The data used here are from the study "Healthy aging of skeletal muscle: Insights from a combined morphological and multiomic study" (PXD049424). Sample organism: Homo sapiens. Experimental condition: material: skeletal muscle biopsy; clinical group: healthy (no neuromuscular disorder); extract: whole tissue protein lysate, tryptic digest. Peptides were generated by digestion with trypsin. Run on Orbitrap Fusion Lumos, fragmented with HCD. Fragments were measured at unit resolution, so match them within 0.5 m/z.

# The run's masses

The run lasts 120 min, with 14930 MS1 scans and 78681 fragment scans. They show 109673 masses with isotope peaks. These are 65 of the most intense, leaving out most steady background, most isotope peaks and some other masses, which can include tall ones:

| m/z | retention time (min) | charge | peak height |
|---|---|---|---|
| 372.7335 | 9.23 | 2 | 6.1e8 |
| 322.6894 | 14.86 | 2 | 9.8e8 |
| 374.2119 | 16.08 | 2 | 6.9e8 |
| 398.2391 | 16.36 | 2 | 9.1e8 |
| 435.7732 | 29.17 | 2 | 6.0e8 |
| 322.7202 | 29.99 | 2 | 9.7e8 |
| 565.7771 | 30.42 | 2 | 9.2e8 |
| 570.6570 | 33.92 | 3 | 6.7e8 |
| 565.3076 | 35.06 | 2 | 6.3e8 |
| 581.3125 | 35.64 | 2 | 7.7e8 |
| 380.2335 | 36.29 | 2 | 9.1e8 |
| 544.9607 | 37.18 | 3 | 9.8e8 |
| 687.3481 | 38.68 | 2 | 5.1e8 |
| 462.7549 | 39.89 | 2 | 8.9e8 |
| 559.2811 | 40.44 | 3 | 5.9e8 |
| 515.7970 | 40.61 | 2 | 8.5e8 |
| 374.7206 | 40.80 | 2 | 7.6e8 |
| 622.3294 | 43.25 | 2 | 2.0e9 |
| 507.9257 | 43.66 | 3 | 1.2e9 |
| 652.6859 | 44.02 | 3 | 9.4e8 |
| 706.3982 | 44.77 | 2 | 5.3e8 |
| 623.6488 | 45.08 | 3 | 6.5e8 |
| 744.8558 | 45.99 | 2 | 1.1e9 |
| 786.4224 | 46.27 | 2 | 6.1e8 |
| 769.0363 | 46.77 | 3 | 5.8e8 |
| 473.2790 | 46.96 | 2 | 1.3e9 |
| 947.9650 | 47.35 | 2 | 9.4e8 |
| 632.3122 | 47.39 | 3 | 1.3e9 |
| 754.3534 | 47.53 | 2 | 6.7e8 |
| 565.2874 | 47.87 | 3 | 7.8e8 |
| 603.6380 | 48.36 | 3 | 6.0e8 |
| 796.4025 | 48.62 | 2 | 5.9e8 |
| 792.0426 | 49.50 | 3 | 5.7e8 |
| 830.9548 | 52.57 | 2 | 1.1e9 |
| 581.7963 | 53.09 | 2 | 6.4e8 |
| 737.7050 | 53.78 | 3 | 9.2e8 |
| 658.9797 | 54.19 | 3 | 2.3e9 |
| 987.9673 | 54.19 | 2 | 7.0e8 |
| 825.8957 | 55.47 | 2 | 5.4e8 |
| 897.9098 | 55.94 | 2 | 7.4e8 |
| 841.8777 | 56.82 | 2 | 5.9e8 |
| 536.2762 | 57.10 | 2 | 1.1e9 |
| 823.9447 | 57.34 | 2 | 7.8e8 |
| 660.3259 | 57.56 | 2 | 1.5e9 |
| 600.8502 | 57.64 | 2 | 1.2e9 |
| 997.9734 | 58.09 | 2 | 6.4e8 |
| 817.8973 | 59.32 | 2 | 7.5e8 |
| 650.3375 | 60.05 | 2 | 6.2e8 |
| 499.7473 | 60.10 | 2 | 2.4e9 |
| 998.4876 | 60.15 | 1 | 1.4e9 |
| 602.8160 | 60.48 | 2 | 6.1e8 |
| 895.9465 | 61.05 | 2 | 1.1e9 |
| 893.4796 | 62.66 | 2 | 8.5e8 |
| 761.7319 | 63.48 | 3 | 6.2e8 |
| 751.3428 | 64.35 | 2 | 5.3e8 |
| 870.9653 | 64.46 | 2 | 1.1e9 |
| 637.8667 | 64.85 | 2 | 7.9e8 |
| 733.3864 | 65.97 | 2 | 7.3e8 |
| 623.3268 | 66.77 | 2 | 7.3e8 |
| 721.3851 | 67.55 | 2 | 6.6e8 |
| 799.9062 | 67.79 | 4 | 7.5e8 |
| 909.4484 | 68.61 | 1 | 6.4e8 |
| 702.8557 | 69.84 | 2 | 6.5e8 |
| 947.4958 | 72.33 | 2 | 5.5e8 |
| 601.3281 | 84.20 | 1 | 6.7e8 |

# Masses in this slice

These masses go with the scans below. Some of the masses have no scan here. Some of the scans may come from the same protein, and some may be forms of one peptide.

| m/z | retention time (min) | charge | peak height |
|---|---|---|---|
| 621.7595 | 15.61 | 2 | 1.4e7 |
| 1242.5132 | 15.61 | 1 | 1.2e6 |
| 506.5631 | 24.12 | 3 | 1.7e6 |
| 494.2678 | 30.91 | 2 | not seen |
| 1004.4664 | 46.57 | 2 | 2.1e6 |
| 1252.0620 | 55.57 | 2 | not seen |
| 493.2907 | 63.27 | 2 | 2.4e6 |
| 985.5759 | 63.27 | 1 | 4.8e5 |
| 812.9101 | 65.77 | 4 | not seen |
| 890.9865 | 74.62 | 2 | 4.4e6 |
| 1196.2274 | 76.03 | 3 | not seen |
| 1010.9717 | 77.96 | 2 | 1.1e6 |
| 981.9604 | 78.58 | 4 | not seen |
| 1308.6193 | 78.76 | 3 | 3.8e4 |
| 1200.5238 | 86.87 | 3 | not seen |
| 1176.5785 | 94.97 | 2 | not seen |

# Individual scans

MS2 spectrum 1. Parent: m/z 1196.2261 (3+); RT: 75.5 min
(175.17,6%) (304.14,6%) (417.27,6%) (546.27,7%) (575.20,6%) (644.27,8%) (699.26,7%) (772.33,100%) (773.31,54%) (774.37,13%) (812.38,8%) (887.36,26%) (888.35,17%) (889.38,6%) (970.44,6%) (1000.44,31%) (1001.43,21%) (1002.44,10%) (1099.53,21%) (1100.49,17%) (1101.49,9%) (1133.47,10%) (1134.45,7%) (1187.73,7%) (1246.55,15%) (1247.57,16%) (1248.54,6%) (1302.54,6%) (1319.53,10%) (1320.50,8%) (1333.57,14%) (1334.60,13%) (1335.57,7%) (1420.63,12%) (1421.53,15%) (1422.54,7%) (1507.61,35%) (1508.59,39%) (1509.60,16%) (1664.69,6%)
Interpretation: NPDKEDLGTYSVSVSDTDGVSSSFVLDPEELER
Certainty: almost certain, 99%
Annotation:
mz,ion
175.17,y1
304.14,y2
417.27,y3
546.27,y4
699.26,b6
772.33,y6
773.31,y6 M+1
812.38,b7
887.36,y7
888.35,y7 M+1
970.44,b9
1000.44,y8
1001.43,y8 M+1
1099.53,y9
1100.49,y9 M+1
1133.47,b10
1246.55,y10
1302.54,b12-NH3
1319.53,b12
1320.50,b12 M+1
1333.57,y11
1334.60,y11 M+1
1420.63,y12
1507.61,y13
1508.59,y13 M+1

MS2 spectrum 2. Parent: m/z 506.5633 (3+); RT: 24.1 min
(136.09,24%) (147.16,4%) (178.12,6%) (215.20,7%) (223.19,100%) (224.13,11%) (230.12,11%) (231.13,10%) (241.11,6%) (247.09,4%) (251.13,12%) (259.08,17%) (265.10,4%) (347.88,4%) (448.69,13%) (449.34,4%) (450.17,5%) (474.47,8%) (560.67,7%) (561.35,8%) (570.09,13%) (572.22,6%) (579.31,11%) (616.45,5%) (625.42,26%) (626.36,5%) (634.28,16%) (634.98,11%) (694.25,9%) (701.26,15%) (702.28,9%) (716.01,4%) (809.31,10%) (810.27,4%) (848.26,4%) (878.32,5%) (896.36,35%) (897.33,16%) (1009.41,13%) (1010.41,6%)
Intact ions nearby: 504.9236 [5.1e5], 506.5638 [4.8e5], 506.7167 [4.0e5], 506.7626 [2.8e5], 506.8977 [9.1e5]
Interpretation: SYEEISDDERFK
Certainty: almost certain, 99%
Annotation:
mz,ion
136.09,imm(Y)
147.16,y1
223.19,a2
251.13,b2
347.88,y5++
448.69,y7++
450.17,y3
560.67,y9-H2O++
570.09,y9++
579.31,y4
625.42,y10-H2O++
634.28,y10++
694.25,y5
716.01,y11++
809.31,y6
810.27,y6 M+1
878.32,y7-H2O
896.36,y7
897.33,y7 M+1
1009.41,y8
1010.41,y8 M+1

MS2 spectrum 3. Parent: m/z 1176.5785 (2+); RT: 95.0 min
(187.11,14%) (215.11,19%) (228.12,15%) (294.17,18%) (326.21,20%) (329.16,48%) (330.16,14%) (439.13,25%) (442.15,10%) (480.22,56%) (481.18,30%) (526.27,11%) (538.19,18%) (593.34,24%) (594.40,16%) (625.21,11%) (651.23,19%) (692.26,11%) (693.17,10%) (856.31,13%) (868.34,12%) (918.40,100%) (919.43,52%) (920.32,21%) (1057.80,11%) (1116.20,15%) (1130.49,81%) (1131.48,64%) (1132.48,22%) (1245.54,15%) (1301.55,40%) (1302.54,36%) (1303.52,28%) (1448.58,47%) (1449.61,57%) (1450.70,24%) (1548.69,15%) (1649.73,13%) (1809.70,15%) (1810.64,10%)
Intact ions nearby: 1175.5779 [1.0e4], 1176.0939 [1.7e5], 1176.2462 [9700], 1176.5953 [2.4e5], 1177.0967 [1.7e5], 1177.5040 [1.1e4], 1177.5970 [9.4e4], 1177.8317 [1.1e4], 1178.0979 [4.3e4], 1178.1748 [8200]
Interpretation: TLNLTC(+57.02)TVFGN(+0.98)PDPEVIWFK
Certainty: highly likely, 85%
Annotation:
mz,ion
187.11,a2
215.11,b2
294.17,y2
329.16,b3
442.15,b4
480.22,y3
526.27,b5-NH3
593.34,y4
692.26,y5
918.40,y7
919.43,y7 M+1
1130.49,y9
1131.48,y9 M+1
1245.54,y10
1301.55,b12-H2O
1302.54,y11
1303.52,y11 M+1
1449.61,y12
1450.70,y12 M+1
1548.69,y13
1649.73,y14
1809.70,y15
1810.64,y15 M+1

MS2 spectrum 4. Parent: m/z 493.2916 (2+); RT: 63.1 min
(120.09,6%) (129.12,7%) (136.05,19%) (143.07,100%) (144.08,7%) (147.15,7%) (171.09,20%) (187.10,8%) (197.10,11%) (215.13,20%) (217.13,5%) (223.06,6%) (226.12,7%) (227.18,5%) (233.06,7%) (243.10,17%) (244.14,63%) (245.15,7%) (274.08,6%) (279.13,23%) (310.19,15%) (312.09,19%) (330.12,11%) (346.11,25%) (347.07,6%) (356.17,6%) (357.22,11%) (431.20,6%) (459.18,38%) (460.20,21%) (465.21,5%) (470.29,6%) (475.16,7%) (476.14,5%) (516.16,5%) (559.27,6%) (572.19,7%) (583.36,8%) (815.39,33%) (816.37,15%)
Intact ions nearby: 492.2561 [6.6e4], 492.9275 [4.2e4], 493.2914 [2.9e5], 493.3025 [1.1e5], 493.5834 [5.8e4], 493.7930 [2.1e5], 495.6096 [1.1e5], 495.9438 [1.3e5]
Interpretation: GICELLIPK
Certainty: almost certain, 99%
Annotation:
mz,ion
129.12,y1-H2O
143.07,a2
147.15,y1
171.09,b2
226.12,y2-H2O
244.14,y2
274.08,b3
357.22,y3
470.29,y4
516.16,b5
583.36,y5
815.39,y7
816.37,y7 M+1

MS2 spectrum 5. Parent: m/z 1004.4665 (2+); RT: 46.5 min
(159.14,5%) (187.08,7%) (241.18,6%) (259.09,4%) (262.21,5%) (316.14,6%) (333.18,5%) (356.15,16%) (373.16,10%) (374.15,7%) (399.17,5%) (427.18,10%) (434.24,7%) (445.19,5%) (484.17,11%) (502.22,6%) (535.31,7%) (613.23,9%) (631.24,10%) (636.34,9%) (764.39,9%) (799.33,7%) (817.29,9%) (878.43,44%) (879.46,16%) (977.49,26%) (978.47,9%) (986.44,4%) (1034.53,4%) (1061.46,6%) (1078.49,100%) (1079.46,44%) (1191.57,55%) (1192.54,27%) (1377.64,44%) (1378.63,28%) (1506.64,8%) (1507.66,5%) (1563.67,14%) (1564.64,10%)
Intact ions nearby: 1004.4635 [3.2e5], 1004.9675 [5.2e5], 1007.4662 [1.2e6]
Interpretation: EEDAGEWITVNQTTTASR
Certainty: almost certain, 99%
Annotation:
mz,ion
159.14,imm(W)
241.18,b2-H2O
259.09,b2
262.21,y2
316.14,y3-NH3
333.18,y3
356.15,b3-H2O
374.15,b3
427.18,b4-H2O
434.24,y4
445.19,b4
484.17,b5-H2O
502.22,b5
535.31,y5
613.23,b6-H2O
631.24,b6
636.34,y6
764.39,y7
799.33,b7-H2O
817.29,b7
878.43,y8
879.46,y8 M+1
977.49,y9
978.47,y9 M+1
1061.46,y10-NH3
1078.49,y10
1079.46,y10 M+1
1191.57,y11
1192.54,y11 M+1
1377.64,y12
1378.63,y12 M+1
1506.64,y13
1507.66,y13 M+1
1563.67,y14
1564.64,y14 M+1

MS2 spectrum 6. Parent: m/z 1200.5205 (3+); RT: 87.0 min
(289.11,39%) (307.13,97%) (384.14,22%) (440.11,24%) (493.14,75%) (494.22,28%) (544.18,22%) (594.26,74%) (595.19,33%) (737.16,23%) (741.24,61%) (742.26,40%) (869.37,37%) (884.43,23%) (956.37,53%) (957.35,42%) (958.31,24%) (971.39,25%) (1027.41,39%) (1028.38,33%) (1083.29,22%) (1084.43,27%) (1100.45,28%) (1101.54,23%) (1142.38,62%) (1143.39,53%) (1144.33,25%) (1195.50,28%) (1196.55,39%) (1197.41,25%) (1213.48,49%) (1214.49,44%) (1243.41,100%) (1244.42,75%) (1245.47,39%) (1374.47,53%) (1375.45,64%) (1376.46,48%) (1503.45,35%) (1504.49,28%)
Interpretation: EISAGVDEQGNIYLGFDC(+57.02)QEMTDASQFTWC(+57.02)K
Certainty: highly likely, 90%
Annotation:
mz,ion
289.11,y2-H2O
307.13,y2
384.14,b4-NH3
440.11,b5-H2O
493.14,y3
494.22,y3 M+1
594.26,y4
595.19,y4 M+1
741.24,y5
869.37,y6
956.37,y7
1027.41,y8
1083.29,b11-NH3
1100.45,b11
1101.54,b11 M+1
1142.38,y9
1143.39,y9 M+1
1195.50,b12-H2O
1213.48,b12
1214.49,b12 M+1
1243.41,y10
1244.42,y10 M+1
1374.47,y11
1503.45,y12
1504.49,y12 M+1

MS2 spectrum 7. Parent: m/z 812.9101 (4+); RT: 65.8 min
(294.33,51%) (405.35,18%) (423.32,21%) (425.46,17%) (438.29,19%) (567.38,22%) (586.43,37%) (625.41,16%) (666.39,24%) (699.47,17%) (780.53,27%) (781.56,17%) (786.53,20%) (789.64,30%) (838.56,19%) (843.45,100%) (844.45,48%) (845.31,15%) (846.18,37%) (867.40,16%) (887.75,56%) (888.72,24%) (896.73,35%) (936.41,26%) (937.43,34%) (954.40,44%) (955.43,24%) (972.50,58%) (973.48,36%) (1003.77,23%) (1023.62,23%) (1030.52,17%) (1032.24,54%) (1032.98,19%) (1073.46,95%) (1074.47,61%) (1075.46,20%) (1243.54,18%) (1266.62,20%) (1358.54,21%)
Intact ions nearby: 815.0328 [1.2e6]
Interpretation: NWHEVNSSPSKPTILTVDGLTEGSLYEFK
Certainty: almost certain, 99%
Annotation:
mz,ion
294.33,y2
405.35,y3-H2O
423.32,y3
438.29,b3
567.38,b4
586.43,y4
666.39,b5
699.47,y5
786.53,y6
789.64,b14++
843.45,y7
844.45,y7 M+1
846.18,b15++
867.40,b7
887.75,b16-H2O++
896.73,b16++
936.41,b8-H2O
954.40,b8
955.43,b8 M+1
972.50,y8
973.48,y8 M+1
1003.77,b18++
1032.24,b19++
1073.46,y9
1074.47,y9 M+1
1243.54,y11
1266.62,b11
1358.54,y12

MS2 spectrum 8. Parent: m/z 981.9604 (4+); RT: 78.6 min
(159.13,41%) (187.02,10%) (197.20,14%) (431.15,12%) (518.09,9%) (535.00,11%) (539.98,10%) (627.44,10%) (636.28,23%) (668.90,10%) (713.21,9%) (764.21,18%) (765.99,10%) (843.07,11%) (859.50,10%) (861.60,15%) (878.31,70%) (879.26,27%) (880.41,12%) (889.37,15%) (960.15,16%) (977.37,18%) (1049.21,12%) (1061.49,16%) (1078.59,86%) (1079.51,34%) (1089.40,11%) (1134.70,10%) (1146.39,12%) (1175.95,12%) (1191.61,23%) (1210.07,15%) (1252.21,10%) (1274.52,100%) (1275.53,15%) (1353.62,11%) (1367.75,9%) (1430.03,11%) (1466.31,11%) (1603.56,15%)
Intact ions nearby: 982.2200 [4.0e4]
Interpretation: APVYSGSSPVSGYFVDFR(+0.98)EEDAGEWITVNQTTTASR
Certainty: less likely, 35%
Annotation:
mz,ion
159.13,imm(W)
431.15,b4
518.09,b5
539.98,y10++
636.28,y6
764.21,y7
878.31,y8
879.26,y8 M+1
977.37,y9
1061.49,y10-NH3 or a12
1078.59,y10
1079.51,y10 M+1
1089.40,b12
1146.39,b21++
1191.61,y11
1210.07,b23++
1274.52,b24++
1367.75,b25++

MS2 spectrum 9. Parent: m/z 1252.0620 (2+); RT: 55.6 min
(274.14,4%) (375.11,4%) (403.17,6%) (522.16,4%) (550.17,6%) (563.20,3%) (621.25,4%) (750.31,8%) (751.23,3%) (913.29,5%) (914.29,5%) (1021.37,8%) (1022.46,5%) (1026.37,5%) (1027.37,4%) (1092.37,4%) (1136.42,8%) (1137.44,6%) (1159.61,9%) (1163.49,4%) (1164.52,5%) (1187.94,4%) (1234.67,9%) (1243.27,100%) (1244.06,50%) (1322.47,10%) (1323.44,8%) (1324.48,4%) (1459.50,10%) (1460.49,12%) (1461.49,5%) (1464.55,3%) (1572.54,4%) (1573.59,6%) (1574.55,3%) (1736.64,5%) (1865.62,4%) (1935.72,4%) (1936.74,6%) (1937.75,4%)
Interpretation: QGPHFAEYLHWDVTEEC(+57.02)EVR with an M+1 precursor
Certainty: almost certain, 98%
Annotation:
mz,ion
274.14,y2
550.17,b5-NH3
563.20,y4
621.25,b6-NH3
750.31,b7-NH3
751.23,b7-NH3 M+1
913.29,b8-NH3
1021.37,y8
1022.46,y8 M+1
1026.37,b9-NH3
1027.37,b9-NH3 M+1
1136.42,y9
1137.44,y9 M+1
1163.49,b10-NH3
1164.52,b19++
1187.94,y19++
1322.47,y10
1323.44,y10 M+1
1459.50,y11
1464.55,b12-NH3
1572.54,y12
1935.72,y15

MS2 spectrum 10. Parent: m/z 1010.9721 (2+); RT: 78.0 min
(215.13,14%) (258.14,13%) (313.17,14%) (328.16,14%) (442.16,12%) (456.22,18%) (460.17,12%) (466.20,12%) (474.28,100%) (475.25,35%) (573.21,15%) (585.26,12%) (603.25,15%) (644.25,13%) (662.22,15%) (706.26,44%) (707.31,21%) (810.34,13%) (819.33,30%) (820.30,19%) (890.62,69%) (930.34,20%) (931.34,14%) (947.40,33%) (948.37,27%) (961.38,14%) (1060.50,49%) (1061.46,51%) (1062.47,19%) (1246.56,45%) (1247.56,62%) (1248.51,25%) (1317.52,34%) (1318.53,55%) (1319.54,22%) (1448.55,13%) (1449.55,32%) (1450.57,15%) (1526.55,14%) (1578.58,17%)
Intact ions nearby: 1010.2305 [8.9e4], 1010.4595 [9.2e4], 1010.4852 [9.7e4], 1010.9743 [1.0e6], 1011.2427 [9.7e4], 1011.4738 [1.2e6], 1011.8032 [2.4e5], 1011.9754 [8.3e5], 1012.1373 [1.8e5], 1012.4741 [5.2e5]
Interpretation: IGGSEEMAWLQICEPTEK
Certainty: almost certain, 99%
Annotation:
mz,ion
258.14,y2-H2O
456.22,y4-H2O
474.28,y4
475.25,y4 M+1
573.21,b6
585.26,y5-H2O
603.25,y5
706.26,y6
707.31,y6 M+1
819.33,y7
820.30,y7 M+1
930.34,y8-NH3
931.34,y8-NH3 M+1
947.40,y8
961.38,b9
1060.50,y9
1246.56,y10
1317.52,y11
1448.55,y12

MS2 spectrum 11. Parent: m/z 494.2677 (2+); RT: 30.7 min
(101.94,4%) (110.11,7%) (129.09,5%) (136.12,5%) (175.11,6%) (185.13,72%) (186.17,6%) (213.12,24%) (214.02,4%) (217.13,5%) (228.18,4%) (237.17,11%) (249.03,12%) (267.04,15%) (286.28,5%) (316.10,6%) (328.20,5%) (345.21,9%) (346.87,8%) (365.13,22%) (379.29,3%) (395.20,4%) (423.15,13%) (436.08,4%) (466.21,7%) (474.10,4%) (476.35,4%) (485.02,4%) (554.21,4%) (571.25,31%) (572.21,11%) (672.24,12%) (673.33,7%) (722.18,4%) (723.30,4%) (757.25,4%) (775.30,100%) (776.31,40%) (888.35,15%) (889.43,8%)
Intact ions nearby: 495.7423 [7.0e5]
Interpretation: VLCTPEGIR
Certainty: almost certain, 99%
Annotation:
mz,ion
175.11,y1
185.13,a2
213.12,b2
286.28,y5++
316.10,b3
345.21,y3
474.10,y4
554.21,y5-NH3
571.25,y5
572.21,y5 M+1
672.24,y6
673.33,y6 M+1
757.25,y7-H2O
775.30,y7
776.31,y7 M+1
888.35,y8
889.43,y8 M+1

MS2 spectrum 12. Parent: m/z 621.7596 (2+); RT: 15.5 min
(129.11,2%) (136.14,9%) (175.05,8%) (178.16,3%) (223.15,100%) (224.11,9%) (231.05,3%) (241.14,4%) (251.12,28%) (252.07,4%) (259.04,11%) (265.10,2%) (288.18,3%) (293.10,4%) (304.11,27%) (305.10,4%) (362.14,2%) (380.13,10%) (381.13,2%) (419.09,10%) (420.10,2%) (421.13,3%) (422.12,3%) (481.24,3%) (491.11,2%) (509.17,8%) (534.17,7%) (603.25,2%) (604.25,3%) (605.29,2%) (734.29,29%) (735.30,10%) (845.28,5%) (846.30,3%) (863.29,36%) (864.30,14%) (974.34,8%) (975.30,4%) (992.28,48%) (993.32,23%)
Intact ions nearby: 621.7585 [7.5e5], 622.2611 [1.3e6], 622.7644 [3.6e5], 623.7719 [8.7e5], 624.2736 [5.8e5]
Compared with scan 2, this peptide measures about 275.16 Da lighter. Shared peaks include scan 2's b2. Moved by the same mass: that scan's y3 to 175.05 (y1 here), y4 to 304.11 (y2 here), y5 to 419.09 (y3 here), y6 to 534.17 (y4 here), y8 to 734.29 (y6 here).
Interpretation: SYEEISDDER
Certainty: almost certain, 99%
Annotation:
mz,ion
136.14,imm(Y)
175.05,y1
223.15,a2
251.12,b2
304.11,y2
362.14,b3-H2O
380.13,b3
381.13,b3 M+1
419.09,y3
420.10,y3 M+1
481.24,a4
491.11,b4-H2O
509.17,b4
534.17,y4
603.25,y5-H2O
734.29,y6
735.30,y6 M+1
845.28,y7-H2O
863.29,y7
864.30,y7 M+1
974.34,y8-H2O
992.28,y8
993.32,y8 M+1

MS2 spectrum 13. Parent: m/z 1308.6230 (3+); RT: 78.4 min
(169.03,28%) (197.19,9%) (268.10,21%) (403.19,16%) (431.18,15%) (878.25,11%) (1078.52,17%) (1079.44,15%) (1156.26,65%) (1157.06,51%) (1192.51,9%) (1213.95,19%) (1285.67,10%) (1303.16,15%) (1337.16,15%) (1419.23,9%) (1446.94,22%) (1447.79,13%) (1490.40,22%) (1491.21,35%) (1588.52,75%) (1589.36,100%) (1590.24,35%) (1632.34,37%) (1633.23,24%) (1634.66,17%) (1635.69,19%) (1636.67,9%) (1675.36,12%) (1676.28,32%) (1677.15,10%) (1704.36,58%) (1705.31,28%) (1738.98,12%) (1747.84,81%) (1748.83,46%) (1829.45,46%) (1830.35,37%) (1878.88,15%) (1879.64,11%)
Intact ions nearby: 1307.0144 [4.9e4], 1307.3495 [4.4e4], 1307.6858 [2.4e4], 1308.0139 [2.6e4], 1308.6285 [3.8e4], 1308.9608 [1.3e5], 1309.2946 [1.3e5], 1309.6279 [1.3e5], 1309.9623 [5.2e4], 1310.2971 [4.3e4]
Interpretation: APVYSGSSPVSGYFVDFREEDAGEWITVNQTTTASR
Certainty: highly likely, 90%
Annotation:
mz,ion
169.03,b2
268.10,b3
403.19,a4
431.18,b4
878.25,y8
1078.52,y10
1079.44,y10 M+1
1156.26,y20++
1446.94,y25++
1490.40,y26++
1588.52,y28++
1634.66,y15
1635.69,y15 M+1
1675.36,y30++
1878.88,y17

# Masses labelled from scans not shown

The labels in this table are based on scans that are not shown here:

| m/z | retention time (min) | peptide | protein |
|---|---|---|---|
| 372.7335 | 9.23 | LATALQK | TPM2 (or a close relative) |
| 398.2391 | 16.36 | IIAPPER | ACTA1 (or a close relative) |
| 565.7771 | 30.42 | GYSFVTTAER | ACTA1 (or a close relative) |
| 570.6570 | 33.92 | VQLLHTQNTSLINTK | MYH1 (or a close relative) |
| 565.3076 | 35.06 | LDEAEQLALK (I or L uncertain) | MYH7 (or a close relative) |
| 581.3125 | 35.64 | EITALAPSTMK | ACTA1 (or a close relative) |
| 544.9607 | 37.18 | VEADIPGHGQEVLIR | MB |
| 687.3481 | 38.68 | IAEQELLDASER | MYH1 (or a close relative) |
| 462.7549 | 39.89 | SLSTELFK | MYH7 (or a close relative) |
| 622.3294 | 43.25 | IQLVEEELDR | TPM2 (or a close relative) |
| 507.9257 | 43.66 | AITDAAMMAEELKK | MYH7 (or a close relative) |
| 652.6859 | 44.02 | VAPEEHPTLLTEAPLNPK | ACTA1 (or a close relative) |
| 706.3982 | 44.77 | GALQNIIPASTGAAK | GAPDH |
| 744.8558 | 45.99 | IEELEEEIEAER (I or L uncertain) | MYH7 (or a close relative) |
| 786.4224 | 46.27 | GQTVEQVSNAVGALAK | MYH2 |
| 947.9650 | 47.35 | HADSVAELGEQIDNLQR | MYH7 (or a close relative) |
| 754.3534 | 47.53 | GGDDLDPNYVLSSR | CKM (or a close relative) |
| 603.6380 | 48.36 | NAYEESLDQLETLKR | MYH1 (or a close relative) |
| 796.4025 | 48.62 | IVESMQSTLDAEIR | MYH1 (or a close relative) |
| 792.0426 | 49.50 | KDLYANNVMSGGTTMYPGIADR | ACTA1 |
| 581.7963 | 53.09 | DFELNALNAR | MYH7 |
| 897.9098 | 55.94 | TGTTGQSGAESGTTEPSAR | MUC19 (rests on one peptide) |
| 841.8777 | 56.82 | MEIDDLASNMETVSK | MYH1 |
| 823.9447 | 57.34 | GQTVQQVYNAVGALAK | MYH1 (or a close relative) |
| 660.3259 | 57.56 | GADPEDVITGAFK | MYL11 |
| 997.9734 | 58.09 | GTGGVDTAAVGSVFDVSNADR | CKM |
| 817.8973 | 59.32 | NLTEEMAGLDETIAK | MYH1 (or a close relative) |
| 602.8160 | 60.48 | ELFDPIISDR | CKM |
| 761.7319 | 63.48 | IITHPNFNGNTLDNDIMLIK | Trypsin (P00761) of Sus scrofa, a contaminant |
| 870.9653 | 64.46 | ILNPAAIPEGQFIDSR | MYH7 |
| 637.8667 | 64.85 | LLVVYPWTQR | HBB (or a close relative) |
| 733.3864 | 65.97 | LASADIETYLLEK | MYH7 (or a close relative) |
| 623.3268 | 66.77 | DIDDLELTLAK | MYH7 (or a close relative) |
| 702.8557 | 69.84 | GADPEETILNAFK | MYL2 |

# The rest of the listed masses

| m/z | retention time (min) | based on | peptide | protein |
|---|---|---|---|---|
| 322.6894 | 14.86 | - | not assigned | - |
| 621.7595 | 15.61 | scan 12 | SYEEISDDER | MYOM2 |
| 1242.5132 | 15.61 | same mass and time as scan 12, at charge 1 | SYEEISDDER | MYOM2 |
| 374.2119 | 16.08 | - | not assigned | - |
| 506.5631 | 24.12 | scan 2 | SYEEISDDERFK | MYOM2 |
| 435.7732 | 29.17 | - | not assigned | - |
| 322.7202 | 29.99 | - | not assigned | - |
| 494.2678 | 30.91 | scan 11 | VLCTPEGIR | MYOM2 |
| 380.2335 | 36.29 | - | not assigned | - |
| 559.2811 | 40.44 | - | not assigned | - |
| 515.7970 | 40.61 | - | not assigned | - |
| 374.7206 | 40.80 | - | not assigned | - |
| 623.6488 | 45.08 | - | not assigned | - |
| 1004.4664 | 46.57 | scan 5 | EEDAGEWITVNQTTTASR | MYOM2 |
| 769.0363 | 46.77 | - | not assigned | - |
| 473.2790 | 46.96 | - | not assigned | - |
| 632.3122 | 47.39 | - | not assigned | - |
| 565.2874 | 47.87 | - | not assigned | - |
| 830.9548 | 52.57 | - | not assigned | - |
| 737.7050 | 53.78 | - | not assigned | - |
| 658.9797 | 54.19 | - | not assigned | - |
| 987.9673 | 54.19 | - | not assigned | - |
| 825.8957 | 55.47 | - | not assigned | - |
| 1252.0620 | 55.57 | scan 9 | QGPHFAEYLHWDVTEEC(+57.02)EVR with an M+1 precursor | MYOM2 |
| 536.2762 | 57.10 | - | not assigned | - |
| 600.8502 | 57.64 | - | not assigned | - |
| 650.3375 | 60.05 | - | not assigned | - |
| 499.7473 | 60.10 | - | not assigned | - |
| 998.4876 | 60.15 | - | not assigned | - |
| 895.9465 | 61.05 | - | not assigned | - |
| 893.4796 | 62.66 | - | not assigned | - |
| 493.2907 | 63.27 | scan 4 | GICELLIPK | MYOM2 |
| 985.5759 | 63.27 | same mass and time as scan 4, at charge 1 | GICELLIPK | MYOM2 |
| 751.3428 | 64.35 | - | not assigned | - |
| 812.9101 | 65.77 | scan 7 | NWHEVNSSPSKPTILTVDGLTEGSLYEFK | MYOM2 |
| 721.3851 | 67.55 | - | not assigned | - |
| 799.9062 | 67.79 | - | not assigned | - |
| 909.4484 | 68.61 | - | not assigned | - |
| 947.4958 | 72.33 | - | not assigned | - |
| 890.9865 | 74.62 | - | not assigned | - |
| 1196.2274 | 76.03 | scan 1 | NPDKEDLGTYSVSVSDTDGVSSSFVLDPEELER | MYOM2 |
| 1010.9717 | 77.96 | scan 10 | IGGSEEMAWLQICEPTEK | MYOM2 |
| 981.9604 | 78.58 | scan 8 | APVYSGSSPVSGYFVDFR(+0.98)EEDAGEWITVNQTTTASR (only a guess) | MYOM2, if the peptide is right |
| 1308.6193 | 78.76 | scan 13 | APVYSGSSPVSGYFVDFREEDAGEWITVNQTTTASR | MYOM2 |
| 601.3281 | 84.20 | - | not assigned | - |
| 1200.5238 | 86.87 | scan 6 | EISAGVDEQGNIYLGFDC(+57.02)QEMTDASQFTWC(+57.02)K | MYOM2 |
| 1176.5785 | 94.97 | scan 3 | TLNLTC(+57.02)TVFGN(+0.98)PDPEVIWFK | MYOM2 |

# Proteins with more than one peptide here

- Scans 1, 2, 3, 4, 5, 6, 7, 9, 10, 11, 12 and 13: 12 peptides of Myomesin-2 (MYOM2, P54296). These scans cover residues 756-784, 835-870, 915-957, 971-1003, 1128-1147, 1181-1189, 1240-1248, 1279-1296 and 1361-1380 of its 1465 residues. Scan 8 may belong here too.